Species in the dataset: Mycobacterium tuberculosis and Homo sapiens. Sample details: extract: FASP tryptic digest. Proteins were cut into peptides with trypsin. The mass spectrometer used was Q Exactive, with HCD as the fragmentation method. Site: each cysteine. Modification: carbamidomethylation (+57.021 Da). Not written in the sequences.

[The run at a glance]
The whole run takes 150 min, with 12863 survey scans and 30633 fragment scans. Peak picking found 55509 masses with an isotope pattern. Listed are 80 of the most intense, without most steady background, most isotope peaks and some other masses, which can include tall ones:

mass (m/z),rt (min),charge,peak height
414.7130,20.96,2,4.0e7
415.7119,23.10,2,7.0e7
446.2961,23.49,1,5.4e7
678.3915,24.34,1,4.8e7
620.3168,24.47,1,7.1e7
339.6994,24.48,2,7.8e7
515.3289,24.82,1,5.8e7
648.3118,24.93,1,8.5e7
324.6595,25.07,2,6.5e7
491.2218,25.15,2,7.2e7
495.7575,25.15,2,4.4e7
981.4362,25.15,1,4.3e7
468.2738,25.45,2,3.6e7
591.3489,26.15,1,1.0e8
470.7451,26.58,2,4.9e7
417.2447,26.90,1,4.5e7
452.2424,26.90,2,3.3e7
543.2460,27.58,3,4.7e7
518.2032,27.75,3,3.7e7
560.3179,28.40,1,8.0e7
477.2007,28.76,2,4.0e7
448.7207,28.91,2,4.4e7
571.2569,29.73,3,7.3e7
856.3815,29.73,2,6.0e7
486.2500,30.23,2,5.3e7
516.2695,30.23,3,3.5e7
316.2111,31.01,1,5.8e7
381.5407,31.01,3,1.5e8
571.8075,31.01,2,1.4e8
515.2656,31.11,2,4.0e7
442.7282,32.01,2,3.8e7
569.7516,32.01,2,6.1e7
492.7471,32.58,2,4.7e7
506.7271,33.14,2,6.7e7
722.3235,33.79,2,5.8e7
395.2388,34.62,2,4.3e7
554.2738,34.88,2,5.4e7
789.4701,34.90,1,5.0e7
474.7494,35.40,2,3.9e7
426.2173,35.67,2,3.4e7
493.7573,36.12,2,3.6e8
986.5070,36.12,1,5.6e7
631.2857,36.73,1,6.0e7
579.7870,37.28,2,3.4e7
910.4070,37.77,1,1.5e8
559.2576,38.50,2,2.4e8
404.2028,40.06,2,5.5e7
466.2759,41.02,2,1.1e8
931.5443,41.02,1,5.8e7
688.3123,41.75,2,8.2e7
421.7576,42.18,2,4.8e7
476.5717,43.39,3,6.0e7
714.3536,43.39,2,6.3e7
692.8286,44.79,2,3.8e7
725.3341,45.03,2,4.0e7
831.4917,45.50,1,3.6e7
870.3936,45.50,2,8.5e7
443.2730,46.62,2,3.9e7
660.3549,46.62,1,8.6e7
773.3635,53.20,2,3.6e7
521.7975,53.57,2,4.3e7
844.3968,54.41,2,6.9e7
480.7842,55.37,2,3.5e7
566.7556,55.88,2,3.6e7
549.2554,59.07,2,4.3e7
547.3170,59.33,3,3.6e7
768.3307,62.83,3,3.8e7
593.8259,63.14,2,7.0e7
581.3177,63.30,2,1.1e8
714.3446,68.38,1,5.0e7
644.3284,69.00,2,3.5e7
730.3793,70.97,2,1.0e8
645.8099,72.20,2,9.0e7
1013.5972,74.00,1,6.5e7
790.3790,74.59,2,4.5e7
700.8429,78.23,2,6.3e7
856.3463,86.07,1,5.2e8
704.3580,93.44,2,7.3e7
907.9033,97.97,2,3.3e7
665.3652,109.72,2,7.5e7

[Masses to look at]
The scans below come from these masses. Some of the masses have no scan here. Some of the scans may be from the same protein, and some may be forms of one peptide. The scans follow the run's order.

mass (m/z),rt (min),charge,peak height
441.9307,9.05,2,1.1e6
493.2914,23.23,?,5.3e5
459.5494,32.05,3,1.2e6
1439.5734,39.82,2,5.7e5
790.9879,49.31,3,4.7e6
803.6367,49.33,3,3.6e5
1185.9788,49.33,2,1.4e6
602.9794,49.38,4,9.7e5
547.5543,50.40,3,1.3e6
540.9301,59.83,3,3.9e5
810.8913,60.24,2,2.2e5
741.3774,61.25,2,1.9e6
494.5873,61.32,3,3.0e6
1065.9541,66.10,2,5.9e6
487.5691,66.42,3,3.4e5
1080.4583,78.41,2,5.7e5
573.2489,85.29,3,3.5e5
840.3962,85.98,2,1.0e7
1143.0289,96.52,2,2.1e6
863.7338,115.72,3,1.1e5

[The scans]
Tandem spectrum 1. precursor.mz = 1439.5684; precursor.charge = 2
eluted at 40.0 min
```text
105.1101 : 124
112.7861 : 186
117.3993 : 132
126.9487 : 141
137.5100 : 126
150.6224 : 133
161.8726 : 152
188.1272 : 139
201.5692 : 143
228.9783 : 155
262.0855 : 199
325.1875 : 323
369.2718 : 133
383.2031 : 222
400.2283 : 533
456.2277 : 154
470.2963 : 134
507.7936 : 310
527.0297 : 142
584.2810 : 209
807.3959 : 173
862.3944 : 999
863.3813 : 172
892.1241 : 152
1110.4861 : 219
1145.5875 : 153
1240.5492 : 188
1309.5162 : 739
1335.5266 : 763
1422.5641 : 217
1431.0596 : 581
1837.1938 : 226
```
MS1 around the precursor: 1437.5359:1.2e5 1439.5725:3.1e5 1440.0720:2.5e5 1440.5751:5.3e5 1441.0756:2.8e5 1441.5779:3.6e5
Annotation: 400.2283 = y3 +PQR | 862.3944 = y7 | 1335.5266 = y11 | 1422.5641 = y12 +S | 262.0855 = b2 +TC | 1110.4861 = b9 | 383.2031 = y3-NH3 | 584.2810 = y5-NH3 | 1431.0596 = p-NH3++ | 325.1875 = int PLN | 456.2277 = int PLNM
Assignment: TCPLNMQHQECGSPCTDTCSNPQR
Probability: 90%

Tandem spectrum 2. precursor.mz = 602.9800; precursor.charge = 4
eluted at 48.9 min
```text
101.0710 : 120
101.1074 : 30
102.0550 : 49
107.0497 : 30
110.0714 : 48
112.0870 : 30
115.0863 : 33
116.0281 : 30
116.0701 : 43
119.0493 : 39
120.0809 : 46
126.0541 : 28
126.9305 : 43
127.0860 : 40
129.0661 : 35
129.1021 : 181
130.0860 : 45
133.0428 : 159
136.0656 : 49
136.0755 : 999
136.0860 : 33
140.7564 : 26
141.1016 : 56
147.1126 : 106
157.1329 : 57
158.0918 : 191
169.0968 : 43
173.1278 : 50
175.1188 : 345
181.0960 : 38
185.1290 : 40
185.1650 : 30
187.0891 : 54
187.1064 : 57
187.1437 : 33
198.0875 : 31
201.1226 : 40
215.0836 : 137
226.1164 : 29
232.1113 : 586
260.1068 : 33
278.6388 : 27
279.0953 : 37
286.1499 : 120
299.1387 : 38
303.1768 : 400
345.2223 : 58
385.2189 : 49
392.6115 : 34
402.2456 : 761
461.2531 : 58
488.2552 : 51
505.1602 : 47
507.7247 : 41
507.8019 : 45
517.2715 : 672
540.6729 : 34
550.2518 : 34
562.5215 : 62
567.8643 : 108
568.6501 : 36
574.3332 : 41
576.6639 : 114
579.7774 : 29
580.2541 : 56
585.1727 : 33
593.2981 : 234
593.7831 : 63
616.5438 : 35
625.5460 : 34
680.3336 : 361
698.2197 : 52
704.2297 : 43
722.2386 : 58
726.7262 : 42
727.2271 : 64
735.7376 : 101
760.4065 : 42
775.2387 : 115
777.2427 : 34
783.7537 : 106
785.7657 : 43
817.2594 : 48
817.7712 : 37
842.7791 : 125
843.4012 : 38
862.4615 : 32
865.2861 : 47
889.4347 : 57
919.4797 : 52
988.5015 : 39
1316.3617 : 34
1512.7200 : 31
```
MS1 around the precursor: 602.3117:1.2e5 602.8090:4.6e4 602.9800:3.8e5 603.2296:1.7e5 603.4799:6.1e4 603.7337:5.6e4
Annotation: 175.1188 = y1 +R | 303.1768 = y3 +GA | 402.2456 = y4 +V | 517.2715 = y5 +D | 680.3336 = y6 +Y | 843.4012 = y7 +Y | 260.1068 = b2 +CV | 698.2197 = b11++ | 726.7262 = b12++ +G | 783.7537 = b13++ +N | 865.2861 = b14++ +Y | 158.0918 = y1-NH3 | 286.1499 = y3-NH3 | 385.2189 = y4-NH3 | 775.2387 = b13-NH3++ | 133.0428 = a1 | 232.1113 = a2 | 129.0661 = int GA | 279.0953 = int YD | 101.0710 = immonium Q | 101.1074 = immonium K | 112.0870 = immonium R-NH3 | 136.0755 = immonium Y | 727.2271 = b12++ isotope
Assignment: CVAQCGCYDKDGNYYDVGAR with a calcium ion in place of two protons (+37.947 Da); the site is not settled
Probability: 40%

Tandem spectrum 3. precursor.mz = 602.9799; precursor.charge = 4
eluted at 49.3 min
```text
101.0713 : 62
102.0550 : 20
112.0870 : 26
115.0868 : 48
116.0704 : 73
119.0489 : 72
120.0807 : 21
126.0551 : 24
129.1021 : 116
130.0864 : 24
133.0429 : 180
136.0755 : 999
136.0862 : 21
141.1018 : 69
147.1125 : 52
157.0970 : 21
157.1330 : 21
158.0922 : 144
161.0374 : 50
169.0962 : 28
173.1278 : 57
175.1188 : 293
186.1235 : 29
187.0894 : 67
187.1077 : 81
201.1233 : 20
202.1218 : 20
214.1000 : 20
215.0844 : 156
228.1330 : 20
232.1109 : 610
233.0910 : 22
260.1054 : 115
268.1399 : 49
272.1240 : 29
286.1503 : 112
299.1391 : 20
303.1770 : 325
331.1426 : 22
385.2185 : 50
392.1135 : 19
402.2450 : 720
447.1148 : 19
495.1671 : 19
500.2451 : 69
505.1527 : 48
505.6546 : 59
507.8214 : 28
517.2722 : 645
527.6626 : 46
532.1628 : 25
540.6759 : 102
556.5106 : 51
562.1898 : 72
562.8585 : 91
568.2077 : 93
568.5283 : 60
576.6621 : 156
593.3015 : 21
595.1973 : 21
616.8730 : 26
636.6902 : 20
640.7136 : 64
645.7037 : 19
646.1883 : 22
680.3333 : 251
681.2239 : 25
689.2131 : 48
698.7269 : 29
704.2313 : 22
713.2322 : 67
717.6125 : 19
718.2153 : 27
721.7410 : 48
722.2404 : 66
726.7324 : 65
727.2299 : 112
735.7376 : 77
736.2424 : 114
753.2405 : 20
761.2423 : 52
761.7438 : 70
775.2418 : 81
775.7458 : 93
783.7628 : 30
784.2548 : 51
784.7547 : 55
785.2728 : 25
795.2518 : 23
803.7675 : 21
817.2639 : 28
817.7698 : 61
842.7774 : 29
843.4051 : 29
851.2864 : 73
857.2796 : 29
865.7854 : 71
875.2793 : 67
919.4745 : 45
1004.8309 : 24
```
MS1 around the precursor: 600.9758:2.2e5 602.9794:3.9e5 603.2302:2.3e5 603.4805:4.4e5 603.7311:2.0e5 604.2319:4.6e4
Annotation: 175.1188 = y1 +R | 303.1770 = y3 +GA | 402.2450 = y4 +V | 517.2722 = y5 +D | 680.3333 = y6 +Y | 843.4051 = y7 +Y | 260.1054 = b2 +CV | 331.1426 = b3 +A | 640.7136 = b10++ | 726.7324 = b12++ +DG | 783.7628 = b13++ +N | 158.0922 = y1-NH3 | 286.1503 = y3-NH3 | 385.2185 = y4-NH3 | 500.2451 = y5-NH3 | 689.2131 = b11-H2O++ | 718.2153 = b12-NH3++ | 775.2418 = b13-NH3++ | 133.0429 = a1 | 232.1109 = a2 | 129.1021 = int VG-CO | 157.0970 = int VG | 228.1330 = int VGA | 272.1240 = int DVG | 101.0713 = immonium Q | 112.0870 = immonium R-NH3 | 136.0755 = immonium Y | 727.2299 = b12++ isotope | 775.7458 = b13-NH3++ isotope
Assignment: CVAQCGCYDKDGNYYDVGAR with a calcium ion in place of two protons (+37.947 Da); the site is not settled
Probability: 90%

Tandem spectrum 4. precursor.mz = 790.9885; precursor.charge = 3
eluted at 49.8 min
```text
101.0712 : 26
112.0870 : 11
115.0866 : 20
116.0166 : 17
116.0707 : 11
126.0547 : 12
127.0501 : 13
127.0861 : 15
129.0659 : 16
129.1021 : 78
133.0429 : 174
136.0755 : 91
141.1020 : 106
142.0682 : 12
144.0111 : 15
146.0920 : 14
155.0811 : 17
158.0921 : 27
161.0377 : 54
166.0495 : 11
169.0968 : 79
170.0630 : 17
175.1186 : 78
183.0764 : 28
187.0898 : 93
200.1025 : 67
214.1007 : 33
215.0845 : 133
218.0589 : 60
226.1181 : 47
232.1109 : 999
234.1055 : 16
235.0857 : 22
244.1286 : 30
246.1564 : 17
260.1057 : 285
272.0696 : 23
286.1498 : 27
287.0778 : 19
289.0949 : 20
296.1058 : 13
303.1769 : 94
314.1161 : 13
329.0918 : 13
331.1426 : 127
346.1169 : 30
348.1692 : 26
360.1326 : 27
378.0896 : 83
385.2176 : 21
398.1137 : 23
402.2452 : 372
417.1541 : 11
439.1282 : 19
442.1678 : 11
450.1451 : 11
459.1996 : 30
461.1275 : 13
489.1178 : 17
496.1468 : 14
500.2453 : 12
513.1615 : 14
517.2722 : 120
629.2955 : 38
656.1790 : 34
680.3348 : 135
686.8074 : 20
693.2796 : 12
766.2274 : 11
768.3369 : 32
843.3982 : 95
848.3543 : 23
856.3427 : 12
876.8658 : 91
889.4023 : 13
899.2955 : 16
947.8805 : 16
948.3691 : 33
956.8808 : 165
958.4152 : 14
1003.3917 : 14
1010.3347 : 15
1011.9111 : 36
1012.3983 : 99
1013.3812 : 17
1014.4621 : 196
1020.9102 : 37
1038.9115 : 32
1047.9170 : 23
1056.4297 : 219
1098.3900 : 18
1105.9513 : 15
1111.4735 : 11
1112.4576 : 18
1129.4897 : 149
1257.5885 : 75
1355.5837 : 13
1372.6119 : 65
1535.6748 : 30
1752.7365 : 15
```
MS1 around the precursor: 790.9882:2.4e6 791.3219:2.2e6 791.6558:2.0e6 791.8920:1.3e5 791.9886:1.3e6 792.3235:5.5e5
Against scan 3, this peptide measures about 37.95 Da lighter. The peaks in common include scan 3's b2, b3, y1, y3, y4, y5, y6 and y7.
Annotation: 175.1186 = y1 +R | 246.1564 = y2 +A | 303.1769 = y3 +G | 402.2452 = y4 +V | 517.2722 = y5 +D | 680.3348 = y6 +Y | 843.3982 = y7 +Y | 1014.4621 = y9 +GN | 1129.4897 = y10 +D | 1257.5885 = y11 +K | 629.2955 = y11++ | 1372.6119 = y12 +D | 686.8074 = y12++ | 1535.6748 = y13 +Y | 768.3369 = y13++ | 848.3543 = y14++ +C | 1752.7365 = y15 +G | 876.8658 = y15++ | 956.8808 = y16++ +C | 1020.9102 = y17++ +Q | 1056.4297 = y18++ +A | 260.1057 = b2 +CV | 331.1426 = b3 +A | 459.1996 = b4 +Q | 158.0921 = y1-NH3 | 286.1498 = y3-NH3 | 385.2176 = y4-NH3 | 500.2453 = y5-NH3 | 1111.4735 = y10-H2O | 1112.4576 = y10-NH3 | 1355.5837 = y12-NH3 | 947.8805 = y16-H2O++ | 948.3691 = y16-NH3++ | 1011.9111 = y17-H2O++ | 1012.3983 = y17-NH3++ | 1047.9170 = y18-NH3++ | 133.0429 = a1 | 232.1109 = a2 | 129.0659 = int GA | 200.1025 = int AQ | 218.0589 = int CG | 244.1286 = int DK | 289.0949 = int QC | 346.1169 = int QCG | 360.1326 = int AQC | 378.0896 = int CGC | 417.1541 = int AQCG | 439.1282 = int CYD | 496.1468 = int GCYD | 101.0712 = immonium Q | 112.0870 = immonium R-NH3 | 136.0755 = immonium Y
Assignment: CVAQCGCYDKDGNYYDVGAR
Probability: 99%

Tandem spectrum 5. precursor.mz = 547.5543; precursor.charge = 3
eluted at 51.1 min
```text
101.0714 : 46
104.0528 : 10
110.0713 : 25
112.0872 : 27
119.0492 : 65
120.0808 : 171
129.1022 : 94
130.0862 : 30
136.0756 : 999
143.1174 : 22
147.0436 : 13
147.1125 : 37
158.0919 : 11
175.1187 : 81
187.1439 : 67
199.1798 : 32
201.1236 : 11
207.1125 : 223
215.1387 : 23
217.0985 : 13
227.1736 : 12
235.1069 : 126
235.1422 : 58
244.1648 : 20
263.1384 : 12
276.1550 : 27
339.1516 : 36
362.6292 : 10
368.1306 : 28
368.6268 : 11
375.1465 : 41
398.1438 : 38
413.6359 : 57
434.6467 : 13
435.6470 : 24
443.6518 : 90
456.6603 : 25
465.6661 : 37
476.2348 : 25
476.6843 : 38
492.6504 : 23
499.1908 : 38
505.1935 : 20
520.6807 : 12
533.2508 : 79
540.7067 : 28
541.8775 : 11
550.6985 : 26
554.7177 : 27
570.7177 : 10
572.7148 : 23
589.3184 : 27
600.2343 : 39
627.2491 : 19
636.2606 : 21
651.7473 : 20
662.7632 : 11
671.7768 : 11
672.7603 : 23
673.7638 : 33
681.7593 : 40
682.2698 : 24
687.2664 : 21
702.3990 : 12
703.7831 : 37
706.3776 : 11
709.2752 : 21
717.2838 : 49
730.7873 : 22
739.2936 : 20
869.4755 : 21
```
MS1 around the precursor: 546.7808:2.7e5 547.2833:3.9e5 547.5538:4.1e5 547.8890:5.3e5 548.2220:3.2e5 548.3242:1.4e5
Annotation: 175.1187 = y1 +R | 533.2508 = y4 +PTC | 572.7148 = y9++ | 703.7831 = y11++ +YV | 739.2936 = y12++ +A | 235.1069 = b2 +YA | 158.0919 = y1-NH3 | 730.7873 = y12-NH3++ | 217.0985 = b2-H2O | 207.1125 = a2 | 541.8775 = p-NH3+++ | 235.1422 = int YV-CO | 263.1384 = int YV | 101.0714 = immonium Q | 112.0872 = immonium R-NH3 | 136.0756 = immonium Y
Assignment: YAYVVDACQPTCR and a calcium ion in place of two protons (+37.947 Da), position not fixed by the fragments
Probability: 30%

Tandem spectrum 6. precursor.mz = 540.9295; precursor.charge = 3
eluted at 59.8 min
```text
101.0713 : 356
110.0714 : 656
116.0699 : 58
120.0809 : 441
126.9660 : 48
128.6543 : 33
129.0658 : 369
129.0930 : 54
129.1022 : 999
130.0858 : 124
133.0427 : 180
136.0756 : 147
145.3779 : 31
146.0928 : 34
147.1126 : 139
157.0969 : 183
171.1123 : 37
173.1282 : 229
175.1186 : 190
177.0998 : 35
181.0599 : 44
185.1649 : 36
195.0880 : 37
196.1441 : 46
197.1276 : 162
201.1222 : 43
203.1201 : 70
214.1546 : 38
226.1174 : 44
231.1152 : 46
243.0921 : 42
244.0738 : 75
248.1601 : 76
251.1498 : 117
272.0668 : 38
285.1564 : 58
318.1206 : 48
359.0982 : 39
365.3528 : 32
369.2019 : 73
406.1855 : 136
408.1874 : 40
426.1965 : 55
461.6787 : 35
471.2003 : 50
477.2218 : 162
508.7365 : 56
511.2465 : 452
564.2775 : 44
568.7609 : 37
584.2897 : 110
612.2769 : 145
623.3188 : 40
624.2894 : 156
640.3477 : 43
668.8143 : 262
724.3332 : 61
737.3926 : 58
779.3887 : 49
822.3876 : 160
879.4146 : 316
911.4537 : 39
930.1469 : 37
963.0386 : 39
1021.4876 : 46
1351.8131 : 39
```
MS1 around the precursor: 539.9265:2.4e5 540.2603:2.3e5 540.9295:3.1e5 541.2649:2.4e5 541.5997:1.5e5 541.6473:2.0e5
Annotation: 147.1126 = y1 +K | 248.1601 = y2 +T | 408.1874 = y3 +C | 564.2775 = y5 +GV | 1021.4876 = y8 +WRD | 511.2465 = y8++ | 568.7609 = y9++ +D | 612.2769 = y10++ +S | 668.8143 = y11++ +L | 157.0969 = b2 +GV | 285.1564 = b3 +Q | 130.0858 = y1-NH3 | 116.0699 = y2-NH3++ | 724.3332 = y12-NH3++ | 129.1022 = a2 | 101.0713 = immonium Q | 133.0427 = immonium C(cam)
Assignment: GVQLSDWRDGVCTK
Probability: 99%
Apparently also in the isolation window: QCSILHGPTFAACR (3+), giving 175.1186 = y1 | 406.1855 = y3 | 477.2218 = y4 | 624.2894 = y5 | 822.3876 = y7 | 879.4146 = y8

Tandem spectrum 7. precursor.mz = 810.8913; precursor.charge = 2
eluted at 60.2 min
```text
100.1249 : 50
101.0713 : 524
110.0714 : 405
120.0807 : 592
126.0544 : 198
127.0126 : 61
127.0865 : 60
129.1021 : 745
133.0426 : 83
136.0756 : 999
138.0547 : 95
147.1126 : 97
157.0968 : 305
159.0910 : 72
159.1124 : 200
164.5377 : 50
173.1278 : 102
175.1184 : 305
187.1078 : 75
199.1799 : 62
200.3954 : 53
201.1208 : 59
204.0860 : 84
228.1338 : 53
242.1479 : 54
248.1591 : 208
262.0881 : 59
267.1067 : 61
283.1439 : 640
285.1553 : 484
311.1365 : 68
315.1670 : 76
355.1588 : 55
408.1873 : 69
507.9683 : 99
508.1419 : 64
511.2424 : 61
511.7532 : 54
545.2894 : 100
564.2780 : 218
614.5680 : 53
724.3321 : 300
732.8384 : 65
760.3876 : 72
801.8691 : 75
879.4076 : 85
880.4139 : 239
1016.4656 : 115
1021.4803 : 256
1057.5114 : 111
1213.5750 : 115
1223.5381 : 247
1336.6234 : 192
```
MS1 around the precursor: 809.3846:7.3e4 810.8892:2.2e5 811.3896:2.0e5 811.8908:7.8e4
The same neutral mass as scan 6, at another charge and at about the same time. Recurring here: that scan's b2, b3, y1, y2, y3, y5, y8 and y8++.
Annotation: 147.1126 = y1 +K | 248.1591 = y2 +T | 408.1873 = y3 +C | 564.2780 = y5 +GV | 1021.4803 = y8 +WRD | 511.2424 = y8++ | 1223.5381 = y10 +SD | 1336.6234 = y11 +L | 732.8384 = y12++ +Q | 157.0968 = b2 +GV | 285.1553 = b3 +Q | 1057.5114 = b9 | 1213.5750 = b11 +GV | 724.3321 = y12-NH3++ | 129.1021 = a2 | 801.8691 = p-H2O++ | 101.0713 = immonium Q | 133.0426 = immonium C(cam) | 159.0910 = immonium W
Assignment: GVQLSDWRDGVCTK
Probability: 99%

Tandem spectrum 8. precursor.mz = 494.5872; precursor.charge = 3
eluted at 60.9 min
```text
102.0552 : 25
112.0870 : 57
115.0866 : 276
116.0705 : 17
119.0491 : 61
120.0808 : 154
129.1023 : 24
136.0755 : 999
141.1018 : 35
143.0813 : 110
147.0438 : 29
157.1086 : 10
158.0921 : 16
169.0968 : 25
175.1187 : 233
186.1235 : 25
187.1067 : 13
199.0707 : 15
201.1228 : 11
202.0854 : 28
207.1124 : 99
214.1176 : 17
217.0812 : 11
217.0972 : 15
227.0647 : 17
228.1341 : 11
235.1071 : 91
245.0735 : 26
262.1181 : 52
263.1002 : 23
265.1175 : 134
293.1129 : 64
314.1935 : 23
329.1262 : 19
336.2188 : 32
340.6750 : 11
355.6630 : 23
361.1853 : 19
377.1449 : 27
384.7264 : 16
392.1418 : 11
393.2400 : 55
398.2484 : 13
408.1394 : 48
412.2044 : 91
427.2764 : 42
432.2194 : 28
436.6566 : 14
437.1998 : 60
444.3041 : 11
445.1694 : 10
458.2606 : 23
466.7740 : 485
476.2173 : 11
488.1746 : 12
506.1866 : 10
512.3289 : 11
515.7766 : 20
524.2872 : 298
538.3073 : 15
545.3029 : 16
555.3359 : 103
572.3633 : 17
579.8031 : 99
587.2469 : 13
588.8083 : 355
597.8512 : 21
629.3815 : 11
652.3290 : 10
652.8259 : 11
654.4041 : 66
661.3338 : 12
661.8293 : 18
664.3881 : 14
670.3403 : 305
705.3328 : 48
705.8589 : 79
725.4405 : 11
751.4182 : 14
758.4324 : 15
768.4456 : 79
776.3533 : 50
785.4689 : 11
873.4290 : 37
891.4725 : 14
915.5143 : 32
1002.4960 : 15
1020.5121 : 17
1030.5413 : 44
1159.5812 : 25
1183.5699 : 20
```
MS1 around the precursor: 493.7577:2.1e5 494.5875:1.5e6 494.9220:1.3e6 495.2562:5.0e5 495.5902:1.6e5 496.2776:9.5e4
Annotation: 175.1187 = y1 +R | 444.3041 = y3 +LR | 572.3633 = y4 +Q | 336.2188 = y5++ +V | 785.4689 = y6 +N | 393.2400 = y6++ | 466.7740 = y7++ +F | 524.2872 = y8++ +D | 588.8083 = y9++ +E | 670.3403 = y10++ +Y | 705.8589 = y11++ +A | 143.0813 = b2 +AA | 157.1086 = y1-H2O | 158.0921 = y1-NH3 | 314.1935 = y2-NH3 | 427.2764 = y3-NH3 | 555.3359 = y4-NH3 | 654.4041 = y5-NH3 | 768.4456 = y6-NH3 | 384.7264 = y6-NH3++ | 915.5143 = y7-NH3 | 458.2606 = y7-NH3++ | 1030.5413 = y8-NH3 | 515.7766 = y8-NH3++ | 1159.5812 = y9-NH3 | 579.8031 = y9-H2O++ | 661.3338 = y10-H2O++ | 661.8293 = y10-NH3++ | 115.0866 = a2 | 186.1235 = int NV-CO | 207.1124 = int AY-CO | 214.1176 = int NV | 228.1341 = int VQ | 235.1071 = int AY | 262.1181 = int FN | 263.1002 = int DF | 265.1175 = int YE-CO | 293.1129 = int YE | 361.1853 = int FNV | 377.1449 = int DFN | 392.1418 = int EDF | 398.2484 = int QLR | 408.1394 = int YED | 506.1866 = int EDFN | 102.0552 = immonium E | 112.0870 = immonium R-NH3 | 120.0808 = immonium F | 136.0755 = immonium Y
Assignment: AAYEDFNVQLRR
Probability: 99%

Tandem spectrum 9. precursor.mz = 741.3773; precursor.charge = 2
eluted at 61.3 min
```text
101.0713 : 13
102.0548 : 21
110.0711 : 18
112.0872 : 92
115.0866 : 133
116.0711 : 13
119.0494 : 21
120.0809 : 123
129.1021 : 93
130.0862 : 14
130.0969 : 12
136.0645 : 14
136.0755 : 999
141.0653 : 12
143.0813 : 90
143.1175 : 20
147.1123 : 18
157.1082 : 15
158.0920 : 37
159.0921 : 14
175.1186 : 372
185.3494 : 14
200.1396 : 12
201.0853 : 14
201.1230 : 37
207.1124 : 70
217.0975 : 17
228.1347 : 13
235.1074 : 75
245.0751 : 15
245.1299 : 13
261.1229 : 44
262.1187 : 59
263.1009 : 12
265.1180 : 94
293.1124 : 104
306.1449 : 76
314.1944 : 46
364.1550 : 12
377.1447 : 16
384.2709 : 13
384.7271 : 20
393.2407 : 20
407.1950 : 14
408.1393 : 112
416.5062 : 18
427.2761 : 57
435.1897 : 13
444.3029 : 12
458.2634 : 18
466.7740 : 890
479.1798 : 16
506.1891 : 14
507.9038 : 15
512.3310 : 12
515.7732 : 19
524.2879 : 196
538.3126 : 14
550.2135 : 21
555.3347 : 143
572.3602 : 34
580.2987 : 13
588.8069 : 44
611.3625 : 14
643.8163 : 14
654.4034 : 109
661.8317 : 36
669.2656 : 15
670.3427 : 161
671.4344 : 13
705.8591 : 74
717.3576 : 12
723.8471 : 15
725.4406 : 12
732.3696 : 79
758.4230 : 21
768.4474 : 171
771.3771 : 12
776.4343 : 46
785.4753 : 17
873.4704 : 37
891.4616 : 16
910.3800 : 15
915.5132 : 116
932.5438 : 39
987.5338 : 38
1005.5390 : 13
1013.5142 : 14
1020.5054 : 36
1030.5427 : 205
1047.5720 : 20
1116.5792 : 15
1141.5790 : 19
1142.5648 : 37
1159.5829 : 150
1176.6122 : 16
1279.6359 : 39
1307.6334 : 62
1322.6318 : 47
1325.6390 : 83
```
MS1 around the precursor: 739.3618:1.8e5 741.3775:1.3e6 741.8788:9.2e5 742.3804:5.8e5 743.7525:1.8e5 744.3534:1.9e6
Same neutral mass as scan 8, in a different charge state and at about the same time. Recurring here: that scan's y4, y6, y6++, y7++, y8++, y9++, y10++ and y11++.
Annotation: 175.1186 = y1 +R | 444.3029 = y3 +LR | 572.3602 = y4 +Q | 671.4344 = y5 +V | 785.4753 = y6 +N | 393.2407 = y6++ | 932.5438 = y7 +F | 466.7740 = y7++ | 1047.5720 = y8 +D | 524.2879 = y8++ | 1176.6122 = y9 +E | 588.8069 = y9++ | 670.3427 = y10++ +Y | 705.8591 = y11++ +A | 143.0813 = b2 +AA | 306.1449 = b3 +Y | 435.1897 = b4 +E | 550.2135 = b5 +D | 1307.6334 = b11 | 157.1082 = y1-H2O | 158.0920 = y1-NH3 | 314.1944 = y2-NH3 | 427.2761 = y3-NH3 | 555.3347 = y4-NH3 | 654.4034 = y5-NH3 | 768.4474 = y6-NH3 | 384.7271 = y6-NH3++ | 915.5132 = y7-NH3 | 458.2634 = y7-NH3++ | 1030.5427 = y8-NH3 | 515.7732 = y8-NH3++ | 1159.5829 = y9-NH3 | 580.2987 = y9-NH3++ | 1322.6318 = y10-NH3 | 661.8317 = y10-NH3++ | 115.0866 = a2 | 407.1950 = a4 | 1279.6359 = a11 | 732.3696 = p-H2O++ | 200.1396 = int VQ-CO | 207.1124 = int AY-CO | 228.1347 = int VQ | 235.1074 = int AY | 245.0751 = int ED | 262.1187 = int FN | 263.1009 = int DF | 265.1180 = int YE-CO | 293.1124 = int YE | 377.1447 = int DFN | 408.1393 = int YED | 479.1798 = int AYED | 506.1891 = int EDFN | 101.0713 = immonium Q | 102.0548 = immonium E | 112.0872 = immonium R-NH3 | 120.0809 = immonium F | 136.0755 = immonium Y
Assignment: AAYEDFNVQLRR
Probability: 99%

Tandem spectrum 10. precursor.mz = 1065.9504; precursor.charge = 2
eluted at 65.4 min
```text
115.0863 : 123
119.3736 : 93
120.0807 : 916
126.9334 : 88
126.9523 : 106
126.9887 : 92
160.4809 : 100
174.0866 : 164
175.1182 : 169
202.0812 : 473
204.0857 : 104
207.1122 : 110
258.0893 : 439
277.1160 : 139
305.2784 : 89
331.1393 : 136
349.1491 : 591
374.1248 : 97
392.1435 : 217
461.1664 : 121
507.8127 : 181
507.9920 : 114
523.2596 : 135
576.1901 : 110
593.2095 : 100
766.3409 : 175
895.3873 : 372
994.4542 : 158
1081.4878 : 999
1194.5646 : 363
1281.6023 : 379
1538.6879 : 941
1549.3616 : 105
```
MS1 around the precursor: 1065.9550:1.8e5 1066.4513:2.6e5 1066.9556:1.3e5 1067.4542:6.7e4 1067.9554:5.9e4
Annotation: 175.1182 = y1 +R | 523.2596 = y4 +NYA | 766.3409 = y6 +NE | 895.3873 = y7 +E | 994.4542 = y8 +V | 1081.4878 = y9 +S | 1194.5646 = y10 +L | 1281.6023 = y11 +S | 1538.6879 = y13 +PC | 202.0812 = b2 +NS | 349.1491 = b3 +F | 331.1393 = b3-H2O | 461.1664 = b4-NH3 | 576.1901 = b5-NH3 | 174.0866 = a2 | 258.0893 = int PC | 277.1160 = int FE | 392.1435 = int FED | 120.0807 = immonium F
Assignment: NSFEDPCSLSVENENYAR
Probability: 99%

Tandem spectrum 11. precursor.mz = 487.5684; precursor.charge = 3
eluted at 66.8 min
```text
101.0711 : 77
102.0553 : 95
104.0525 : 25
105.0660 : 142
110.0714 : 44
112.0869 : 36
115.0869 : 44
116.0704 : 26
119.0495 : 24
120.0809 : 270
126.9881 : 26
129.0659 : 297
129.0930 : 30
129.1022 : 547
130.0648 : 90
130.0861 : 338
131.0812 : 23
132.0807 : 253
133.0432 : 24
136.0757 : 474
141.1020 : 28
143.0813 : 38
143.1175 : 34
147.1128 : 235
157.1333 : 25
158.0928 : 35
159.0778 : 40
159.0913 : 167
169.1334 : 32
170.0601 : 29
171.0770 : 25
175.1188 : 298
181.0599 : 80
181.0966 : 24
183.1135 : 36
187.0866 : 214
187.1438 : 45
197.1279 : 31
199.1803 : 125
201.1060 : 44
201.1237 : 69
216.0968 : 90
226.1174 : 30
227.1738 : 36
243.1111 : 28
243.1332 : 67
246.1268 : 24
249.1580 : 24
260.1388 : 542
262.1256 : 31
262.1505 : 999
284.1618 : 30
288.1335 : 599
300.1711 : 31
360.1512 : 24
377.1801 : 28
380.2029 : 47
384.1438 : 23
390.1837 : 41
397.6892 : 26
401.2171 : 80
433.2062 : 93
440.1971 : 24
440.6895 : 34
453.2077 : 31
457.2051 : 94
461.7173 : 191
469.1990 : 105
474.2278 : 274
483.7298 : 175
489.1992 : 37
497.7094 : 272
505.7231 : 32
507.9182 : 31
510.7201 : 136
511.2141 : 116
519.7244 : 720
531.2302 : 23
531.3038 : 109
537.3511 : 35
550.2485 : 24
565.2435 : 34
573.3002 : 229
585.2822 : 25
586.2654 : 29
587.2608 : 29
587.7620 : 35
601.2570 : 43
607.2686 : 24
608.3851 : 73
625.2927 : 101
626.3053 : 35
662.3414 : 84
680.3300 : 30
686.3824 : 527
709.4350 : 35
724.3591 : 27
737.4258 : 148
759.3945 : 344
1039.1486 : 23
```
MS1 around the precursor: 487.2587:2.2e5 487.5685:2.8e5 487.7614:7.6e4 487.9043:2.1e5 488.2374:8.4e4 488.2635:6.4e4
Annotation: nothing assigned
Assignment: not identified

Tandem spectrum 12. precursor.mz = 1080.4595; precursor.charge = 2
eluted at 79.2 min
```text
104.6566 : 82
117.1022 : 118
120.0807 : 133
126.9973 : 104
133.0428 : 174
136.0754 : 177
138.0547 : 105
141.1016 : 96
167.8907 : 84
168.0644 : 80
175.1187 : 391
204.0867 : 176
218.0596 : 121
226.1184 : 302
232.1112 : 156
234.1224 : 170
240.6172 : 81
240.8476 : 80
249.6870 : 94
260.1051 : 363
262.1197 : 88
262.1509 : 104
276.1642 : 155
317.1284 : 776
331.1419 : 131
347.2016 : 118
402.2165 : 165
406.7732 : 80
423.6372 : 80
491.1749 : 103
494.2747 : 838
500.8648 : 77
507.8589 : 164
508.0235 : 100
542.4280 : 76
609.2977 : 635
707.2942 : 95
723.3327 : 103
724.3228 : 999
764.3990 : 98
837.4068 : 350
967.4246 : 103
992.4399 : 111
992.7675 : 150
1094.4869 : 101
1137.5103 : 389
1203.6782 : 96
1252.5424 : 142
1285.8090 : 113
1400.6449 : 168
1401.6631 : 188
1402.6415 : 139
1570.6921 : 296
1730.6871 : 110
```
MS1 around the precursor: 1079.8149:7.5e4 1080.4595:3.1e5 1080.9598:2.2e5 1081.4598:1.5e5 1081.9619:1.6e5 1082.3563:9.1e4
Annotation: 175.1187 = y1 +R | 276.1642 = y2 +T | 347.2016 = y3 +A | 494.2747 = y4 +F | 609.2977 = y5 +D | 724.3228 = y6 +N(+0.98) | 837.4068 = y7 +I | 1137.5103 = y10 +DNA | 1252.5424 = y11 +D | 1570.6921 = y14 +GNF | 1730.6871 = y15 +C | 260.1051 = b2 +VC | 317.1284 = b3 +G | 707.2942 = y6-NH3 | 232.1112 = a2 | 218.0596 = int CG | 234.1224 = int NF-CO | 262.1197 = int NF | 331.1419 = int CGL | 491.1749 = int CGLC | 120.0807 = immonium F | 133.0428 = immonium C(cam)
Assignment: VCGLCGNFDDNAIN(+0.98)DFATR
Probability: 99%

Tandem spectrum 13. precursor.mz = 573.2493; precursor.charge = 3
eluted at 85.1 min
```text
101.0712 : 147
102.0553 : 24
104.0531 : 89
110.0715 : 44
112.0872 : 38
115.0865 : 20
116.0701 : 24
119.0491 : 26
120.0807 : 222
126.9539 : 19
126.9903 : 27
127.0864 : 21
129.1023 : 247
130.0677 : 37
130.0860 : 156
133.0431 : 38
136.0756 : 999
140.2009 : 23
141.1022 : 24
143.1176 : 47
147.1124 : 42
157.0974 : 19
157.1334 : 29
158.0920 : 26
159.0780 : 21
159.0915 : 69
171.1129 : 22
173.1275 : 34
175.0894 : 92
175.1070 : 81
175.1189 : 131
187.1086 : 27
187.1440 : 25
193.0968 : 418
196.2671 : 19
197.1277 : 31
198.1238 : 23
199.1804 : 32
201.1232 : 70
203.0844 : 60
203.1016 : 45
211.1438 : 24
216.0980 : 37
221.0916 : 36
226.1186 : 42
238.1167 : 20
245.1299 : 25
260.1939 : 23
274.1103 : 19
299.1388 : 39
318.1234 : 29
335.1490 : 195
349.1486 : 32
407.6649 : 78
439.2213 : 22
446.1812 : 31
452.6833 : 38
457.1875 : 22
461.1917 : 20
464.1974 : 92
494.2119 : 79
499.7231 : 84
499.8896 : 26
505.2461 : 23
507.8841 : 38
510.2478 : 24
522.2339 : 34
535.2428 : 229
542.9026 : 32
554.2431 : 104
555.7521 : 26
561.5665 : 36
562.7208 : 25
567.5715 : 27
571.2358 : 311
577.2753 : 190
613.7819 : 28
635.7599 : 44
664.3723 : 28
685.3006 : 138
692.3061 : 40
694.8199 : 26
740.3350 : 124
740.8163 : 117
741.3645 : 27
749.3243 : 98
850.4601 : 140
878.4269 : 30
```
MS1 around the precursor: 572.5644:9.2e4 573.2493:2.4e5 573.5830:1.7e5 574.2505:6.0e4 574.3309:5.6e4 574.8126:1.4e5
Annotation: 175.1189 = y1 +R | 335.1490 = y2 +C | 464.1974 = y3 +E | 577.2753 = y4 +I | 555.7521 = y9++ | 635.7599 = y10++ +C | 685.3006 = y11++ +V | 749.3243 = y12++ +Q | 499.8896 = y12+++ | 554.2431 = y13+++ +Y | 221.0916 = b2 +GY | 349.1486 = b3 +Q | 158.0920 = y1-NH3 | 318.1234 = y2-NH3 | 446.1812 = y3-H2O | 740.3350 = y12-H2O++ | 740.8163 = y12-NH3++ | 203.0844 = b2-H2O | 193.0968 = a2 | 567.5715 = p-NH3+++ | 197.1277 = int PV | 101.0712 = immonium Q | 102.0553 = immonium E | 112.0872 = immonium R-NH3 | 133.0431 = immonium C(cam) | 136.0756 = immonium Y
Assignment: GYQVCPVLADIECR with a calcium ion in place of two protons (+37.947 Da); the site is not settled
Probability: 90%

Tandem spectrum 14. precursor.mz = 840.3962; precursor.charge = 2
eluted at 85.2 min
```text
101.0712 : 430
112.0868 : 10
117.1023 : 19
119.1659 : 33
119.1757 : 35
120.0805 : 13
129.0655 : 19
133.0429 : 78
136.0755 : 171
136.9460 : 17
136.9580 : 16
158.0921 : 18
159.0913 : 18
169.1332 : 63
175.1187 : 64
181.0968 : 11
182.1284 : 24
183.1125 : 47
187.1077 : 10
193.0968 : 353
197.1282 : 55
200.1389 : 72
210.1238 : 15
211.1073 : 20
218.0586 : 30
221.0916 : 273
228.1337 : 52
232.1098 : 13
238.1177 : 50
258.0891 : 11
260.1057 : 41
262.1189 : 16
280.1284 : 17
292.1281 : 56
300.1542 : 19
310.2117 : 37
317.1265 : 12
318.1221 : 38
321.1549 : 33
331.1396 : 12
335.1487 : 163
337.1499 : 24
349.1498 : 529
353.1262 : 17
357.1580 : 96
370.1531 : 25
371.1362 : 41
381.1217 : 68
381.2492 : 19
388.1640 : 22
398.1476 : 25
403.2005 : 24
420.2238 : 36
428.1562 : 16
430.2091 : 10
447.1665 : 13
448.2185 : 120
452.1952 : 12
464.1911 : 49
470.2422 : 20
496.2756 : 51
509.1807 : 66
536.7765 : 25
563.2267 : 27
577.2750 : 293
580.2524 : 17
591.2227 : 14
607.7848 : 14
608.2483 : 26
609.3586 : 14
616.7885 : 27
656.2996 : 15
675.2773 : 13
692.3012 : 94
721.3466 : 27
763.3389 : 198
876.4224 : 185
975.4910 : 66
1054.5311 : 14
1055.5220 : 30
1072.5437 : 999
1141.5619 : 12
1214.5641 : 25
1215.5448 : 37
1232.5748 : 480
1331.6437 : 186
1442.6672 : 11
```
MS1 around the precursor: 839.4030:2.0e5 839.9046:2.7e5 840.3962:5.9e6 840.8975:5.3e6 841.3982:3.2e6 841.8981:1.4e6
Against scan 13, this peptide measures about 37.95 Da lighter. Recurring here: that scan's b2, b3, y1, y2, y3 and y4. Shifted by that mass, divided by the ion's charge: scan 13's y9++ to 536.7765, y10++ to 616.7885.
Annotation: 175.1187 = y1 +R | 335.1487 = y2 +C | 464.1911 = y3 +E | 577.2750 = y4 +I | 692.3012 = y5 +D | 763.3389 = y6 +A | 876.4224 = y7 +L | 975.4910 = y8 +V | 1072.5437 = y9 +P | 536.7765 = y9++ | 1232.5748 = y10 +C | 616.7885 = y10++ | 1331.6437 = y11 +V | 221.0916 = b2 +GY | 349.1498 = b3 +Q | 448.2185 = b4 +V | 608.2483 = b5 +C | 158.0921 = y1-NH3 | 318.1221 = y2-NH3 | 447.1665 = y3-NH3 | 675.2773 = y5-NH3 | 1054.5311 = y9-H2O | 1055.5220 = y9-NH3 | 1214.5641 = y10-H2O | 1215.5448 = y10-NH3 | 607.7848 = y10-H2O++ | 1442.6672 = y12-NH3 | 721.3466 = y12-H2O++ | 331.1396 = b3-H2O | 430.2091 = b4-H2O | 591.2227 = b5-NH3 | 193.0968 = a2 | 321.1549 = a3 | 420.2238 = a4 | 580.2524 = a5 | 169.1332 = int PV-CO | 197.1282 = int PV | 200.1389 = int QV-CO | 228.1337 = int QV | 232.1098 = int VC-CO | 258.0891 = int CP | 260.1057 = int VC | 292.1281 = int YQ | 300.1542 = int LAD | 310.2117 = int PVL | 357.1580 = int VCP | 381.2492 = int PVLA | 388.1640 = int QVC | 470.2422 = int CPVL | 496.2756 = int PVLAD | 609.3586 = int PVLADI | 101.0712 = immonium Q | 112.0868 = immonium R-NH3 | 133.0429 = immonium C(cam) | 136.0755 = immonium Y
Assignment: GYQVCPVLADIECR
Probability: 99%

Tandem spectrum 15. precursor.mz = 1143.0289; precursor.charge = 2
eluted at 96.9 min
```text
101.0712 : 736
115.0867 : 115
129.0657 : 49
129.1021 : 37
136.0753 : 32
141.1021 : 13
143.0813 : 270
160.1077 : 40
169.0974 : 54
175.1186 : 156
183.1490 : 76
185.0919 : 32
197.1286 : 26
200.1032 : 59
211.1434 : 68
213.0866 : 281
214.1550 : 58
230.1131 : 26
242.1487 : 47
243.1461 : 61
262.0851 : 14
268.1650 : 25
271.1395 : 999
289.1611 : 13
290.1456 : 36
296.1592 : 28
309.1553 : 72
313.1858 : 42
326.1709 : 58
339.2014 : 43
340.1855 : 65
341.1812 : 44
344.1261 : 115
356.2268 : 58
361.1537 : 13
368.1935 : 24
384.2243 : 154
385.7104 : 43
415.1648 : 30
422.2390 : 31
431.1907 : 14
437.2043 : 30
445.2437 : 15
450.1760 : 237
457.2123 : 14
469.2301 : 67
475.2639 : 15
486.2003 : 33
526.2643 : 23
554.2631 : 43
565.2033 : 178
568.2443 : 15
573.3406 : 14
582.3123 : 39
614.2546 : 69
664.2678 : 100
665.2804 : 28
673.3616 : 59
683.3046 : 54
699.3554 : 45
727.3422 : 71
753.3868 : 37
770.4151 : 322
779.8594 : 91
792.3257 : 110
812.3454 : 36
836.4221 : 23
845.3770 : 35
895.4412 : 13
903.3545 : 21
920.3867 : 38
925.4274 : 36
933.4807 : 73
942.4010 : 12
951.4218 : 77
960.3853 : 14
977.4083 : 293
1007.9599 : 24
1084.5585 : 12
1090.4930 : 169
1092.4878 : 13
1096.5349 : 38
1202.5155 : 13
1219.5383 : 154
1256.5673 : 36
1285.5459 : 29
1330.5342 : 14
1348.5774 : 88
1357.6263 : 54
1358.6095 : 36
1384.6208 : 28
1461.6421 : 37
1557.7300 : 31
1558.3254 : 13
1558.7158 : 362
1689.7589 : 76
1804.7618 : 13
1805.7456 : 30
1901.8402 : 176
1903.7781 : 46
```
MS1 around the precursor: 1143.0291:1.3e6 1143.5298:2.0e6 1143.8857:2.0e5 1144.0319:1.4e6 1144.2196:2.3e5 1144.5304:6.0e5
Annotation: 175.1186 = y1 +R | 290.1456 = y2 +D | 450.1760 = y3 +C | 565.2033 = y4 +D | 664.2678 = y5 +V | 792.3257 = y6 +Q | 920.3867 = y7 +Q | 977.4083 = y8 +G | 1090.4930 = y9 +L | 1219.5383 = y10 +E | 1348.5774 = y11 +E | 1558.7158 = y13 +PL | 779.8594 = y13++ | 1689.7589 = y14 +M | 845.3770 = y14++ | 1901.8402 = y16 +PD | 951.4218 = y16++ | 1007.9599 = y17++ +L | 143.0813 = b2 +AA | 271.1395 = b3 +Q | 384.2243 = b4 +L | 727.3422 = b7 +PDM | 903.3545 = y7-NH3 | 960.3853 = y8-NH3 | 1202.5155 = y10-NH3 | 115.0867 = a2 | 243.1461 = a3 | 356.2268 = a4 | 183.1490 = int LP-CO | 185.0919 = int PD-CO | 200.1032 = int AQ | 211.1434 = int LP | 213.0866 = int PD | 214.1550 = int QL-CO | 242.1487 = int QL | 313.1858 = int AQL | 326.1709 = int LPD | 339.2014 = int QLP | 340.1855 = int PLE | 344.1261 = int PDM | 457.2123 = int LPDM | 469.2301 = int PLEE | 554.2631 = int PDMPL | 582.3123 = int PLEEL | 683.3046 = int PDMPLE | 101.0712 = immonium Q
Assignment: AAQLPDMPLEELGQQVDCDR
Probability: 99%

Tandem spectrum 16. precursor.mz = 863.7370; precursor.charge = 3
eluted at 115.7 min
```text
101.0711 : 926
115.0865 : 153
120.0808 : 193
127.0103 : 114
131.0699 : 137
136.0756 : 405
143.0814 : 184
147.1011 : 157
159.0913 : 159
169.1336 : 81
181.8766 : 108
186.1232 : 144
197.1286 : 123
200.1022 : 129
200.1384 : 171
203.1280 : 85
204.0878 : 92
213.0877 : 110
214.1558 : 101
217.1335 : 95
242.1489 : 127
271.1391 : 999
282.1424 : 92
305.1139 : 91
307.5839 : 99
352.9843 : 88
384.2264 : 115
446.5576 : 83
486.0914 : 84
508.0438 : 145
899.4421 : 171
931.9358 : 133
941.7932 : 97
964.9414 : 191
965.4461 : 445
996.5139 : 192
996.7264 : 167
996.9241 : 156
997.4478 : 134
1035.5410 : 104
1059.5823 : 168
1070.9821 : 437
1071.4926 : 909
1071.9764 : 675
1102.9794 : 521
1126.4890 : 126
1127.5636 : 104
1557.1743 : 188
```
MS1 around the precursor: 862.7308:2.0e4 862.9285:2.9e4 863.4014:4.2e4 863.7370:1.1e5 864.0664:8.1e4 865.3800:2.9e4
Annotation: 1102.9794 = y18++ | 143.0814 = b2 +AA | 271.1391 = b3 +Q | 384.2264 = b4 +L | 115.0865 = a2 | 101.0711 = immonium Q
Assignment: AAQLPDM(+15.99)PLEELGQQVDCDRMR picked at isotope +1
Probability: 35%
Other contenders: AAQLPDMPLEELGQQVDCDRM(+15.99)R picked at isotope +1 (25%)
Localization is not certain.

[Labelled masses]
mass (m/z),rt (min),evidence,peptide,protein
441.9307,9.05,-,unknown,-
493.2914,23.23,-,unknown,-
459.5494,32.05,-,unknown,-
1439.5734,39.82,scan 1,TCPLNMQHQECGSPCTDTCSNPQR,MUC5B
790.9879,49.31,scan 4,CVAQCGCYDKDGNYYDVGAR,MUC5B
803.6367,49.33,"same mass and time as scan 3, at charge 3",CVAQCGCYDKDGNYYDVGAR with a calcium ion in place of two protons (+37.947 Da) (unlocalised),MUC5B
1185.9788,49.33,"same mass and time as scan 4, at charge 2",CVAQCGCYDKDGNYYDVGAR,MUC5B
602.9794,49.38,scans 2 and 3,"CVAQCGCYDKDGNYYDVGAR, carrying a calcium ion in place of two protons (+37.947 Da) at an undetermined site",MUC5B
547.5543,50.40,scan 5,YAYVVDACQPTCR + a calcium ion in place of two protons (+37.947 Da) (site open) (only a guess),"MUC5B, if the peptide is right"
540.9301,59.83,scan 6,GVQLSDWRDGVCTK,MUC5B
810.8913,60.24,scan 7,GVQLSDWRDGVCTK,MUC5B
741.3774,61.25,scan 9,AAYEDFNVQLRR,MUC5B
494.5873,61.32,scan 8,AAYEDFNVQLRR,MUC5B
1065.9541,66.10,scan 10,NSFEDPCSLSVENENYAR,MUC5B
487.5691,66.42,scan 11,unknown,-
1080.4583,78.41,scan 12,VCGLCGNFDDNAIN(+0.98)DFATR,MUC5B
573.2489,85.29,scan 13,"GYQVCPVLADIECR and a calcium ion in place of two protons (+37.947 Da), position not fixed by the fragments",MUC5B
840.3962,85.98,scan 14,GYQVCPVLADIECR,MUC5B
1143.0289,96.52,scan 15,AAQLPDMPLEELGQQVDCDR,MUC5B
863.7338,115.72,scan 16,AAQLPDM(+15.99)PLEELGQQVDCDRMR picked at isotope +1 (only a guess),"MUC5B, if the peptide is right"

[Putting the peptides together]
- Scans 1, 3, 4, 6, 7, 8, 9, 10, 12, 13, 14 and 15: 8 peptides of Mucin-5B (MUC5B, Q9HC84). These scans cover residues 109-120, 328-351, 602-619, 677-690, 1022-1040, 1214-1233 and 1368-1401 of its 5762 residues. Scans 2, 5 and 16 may belong here too.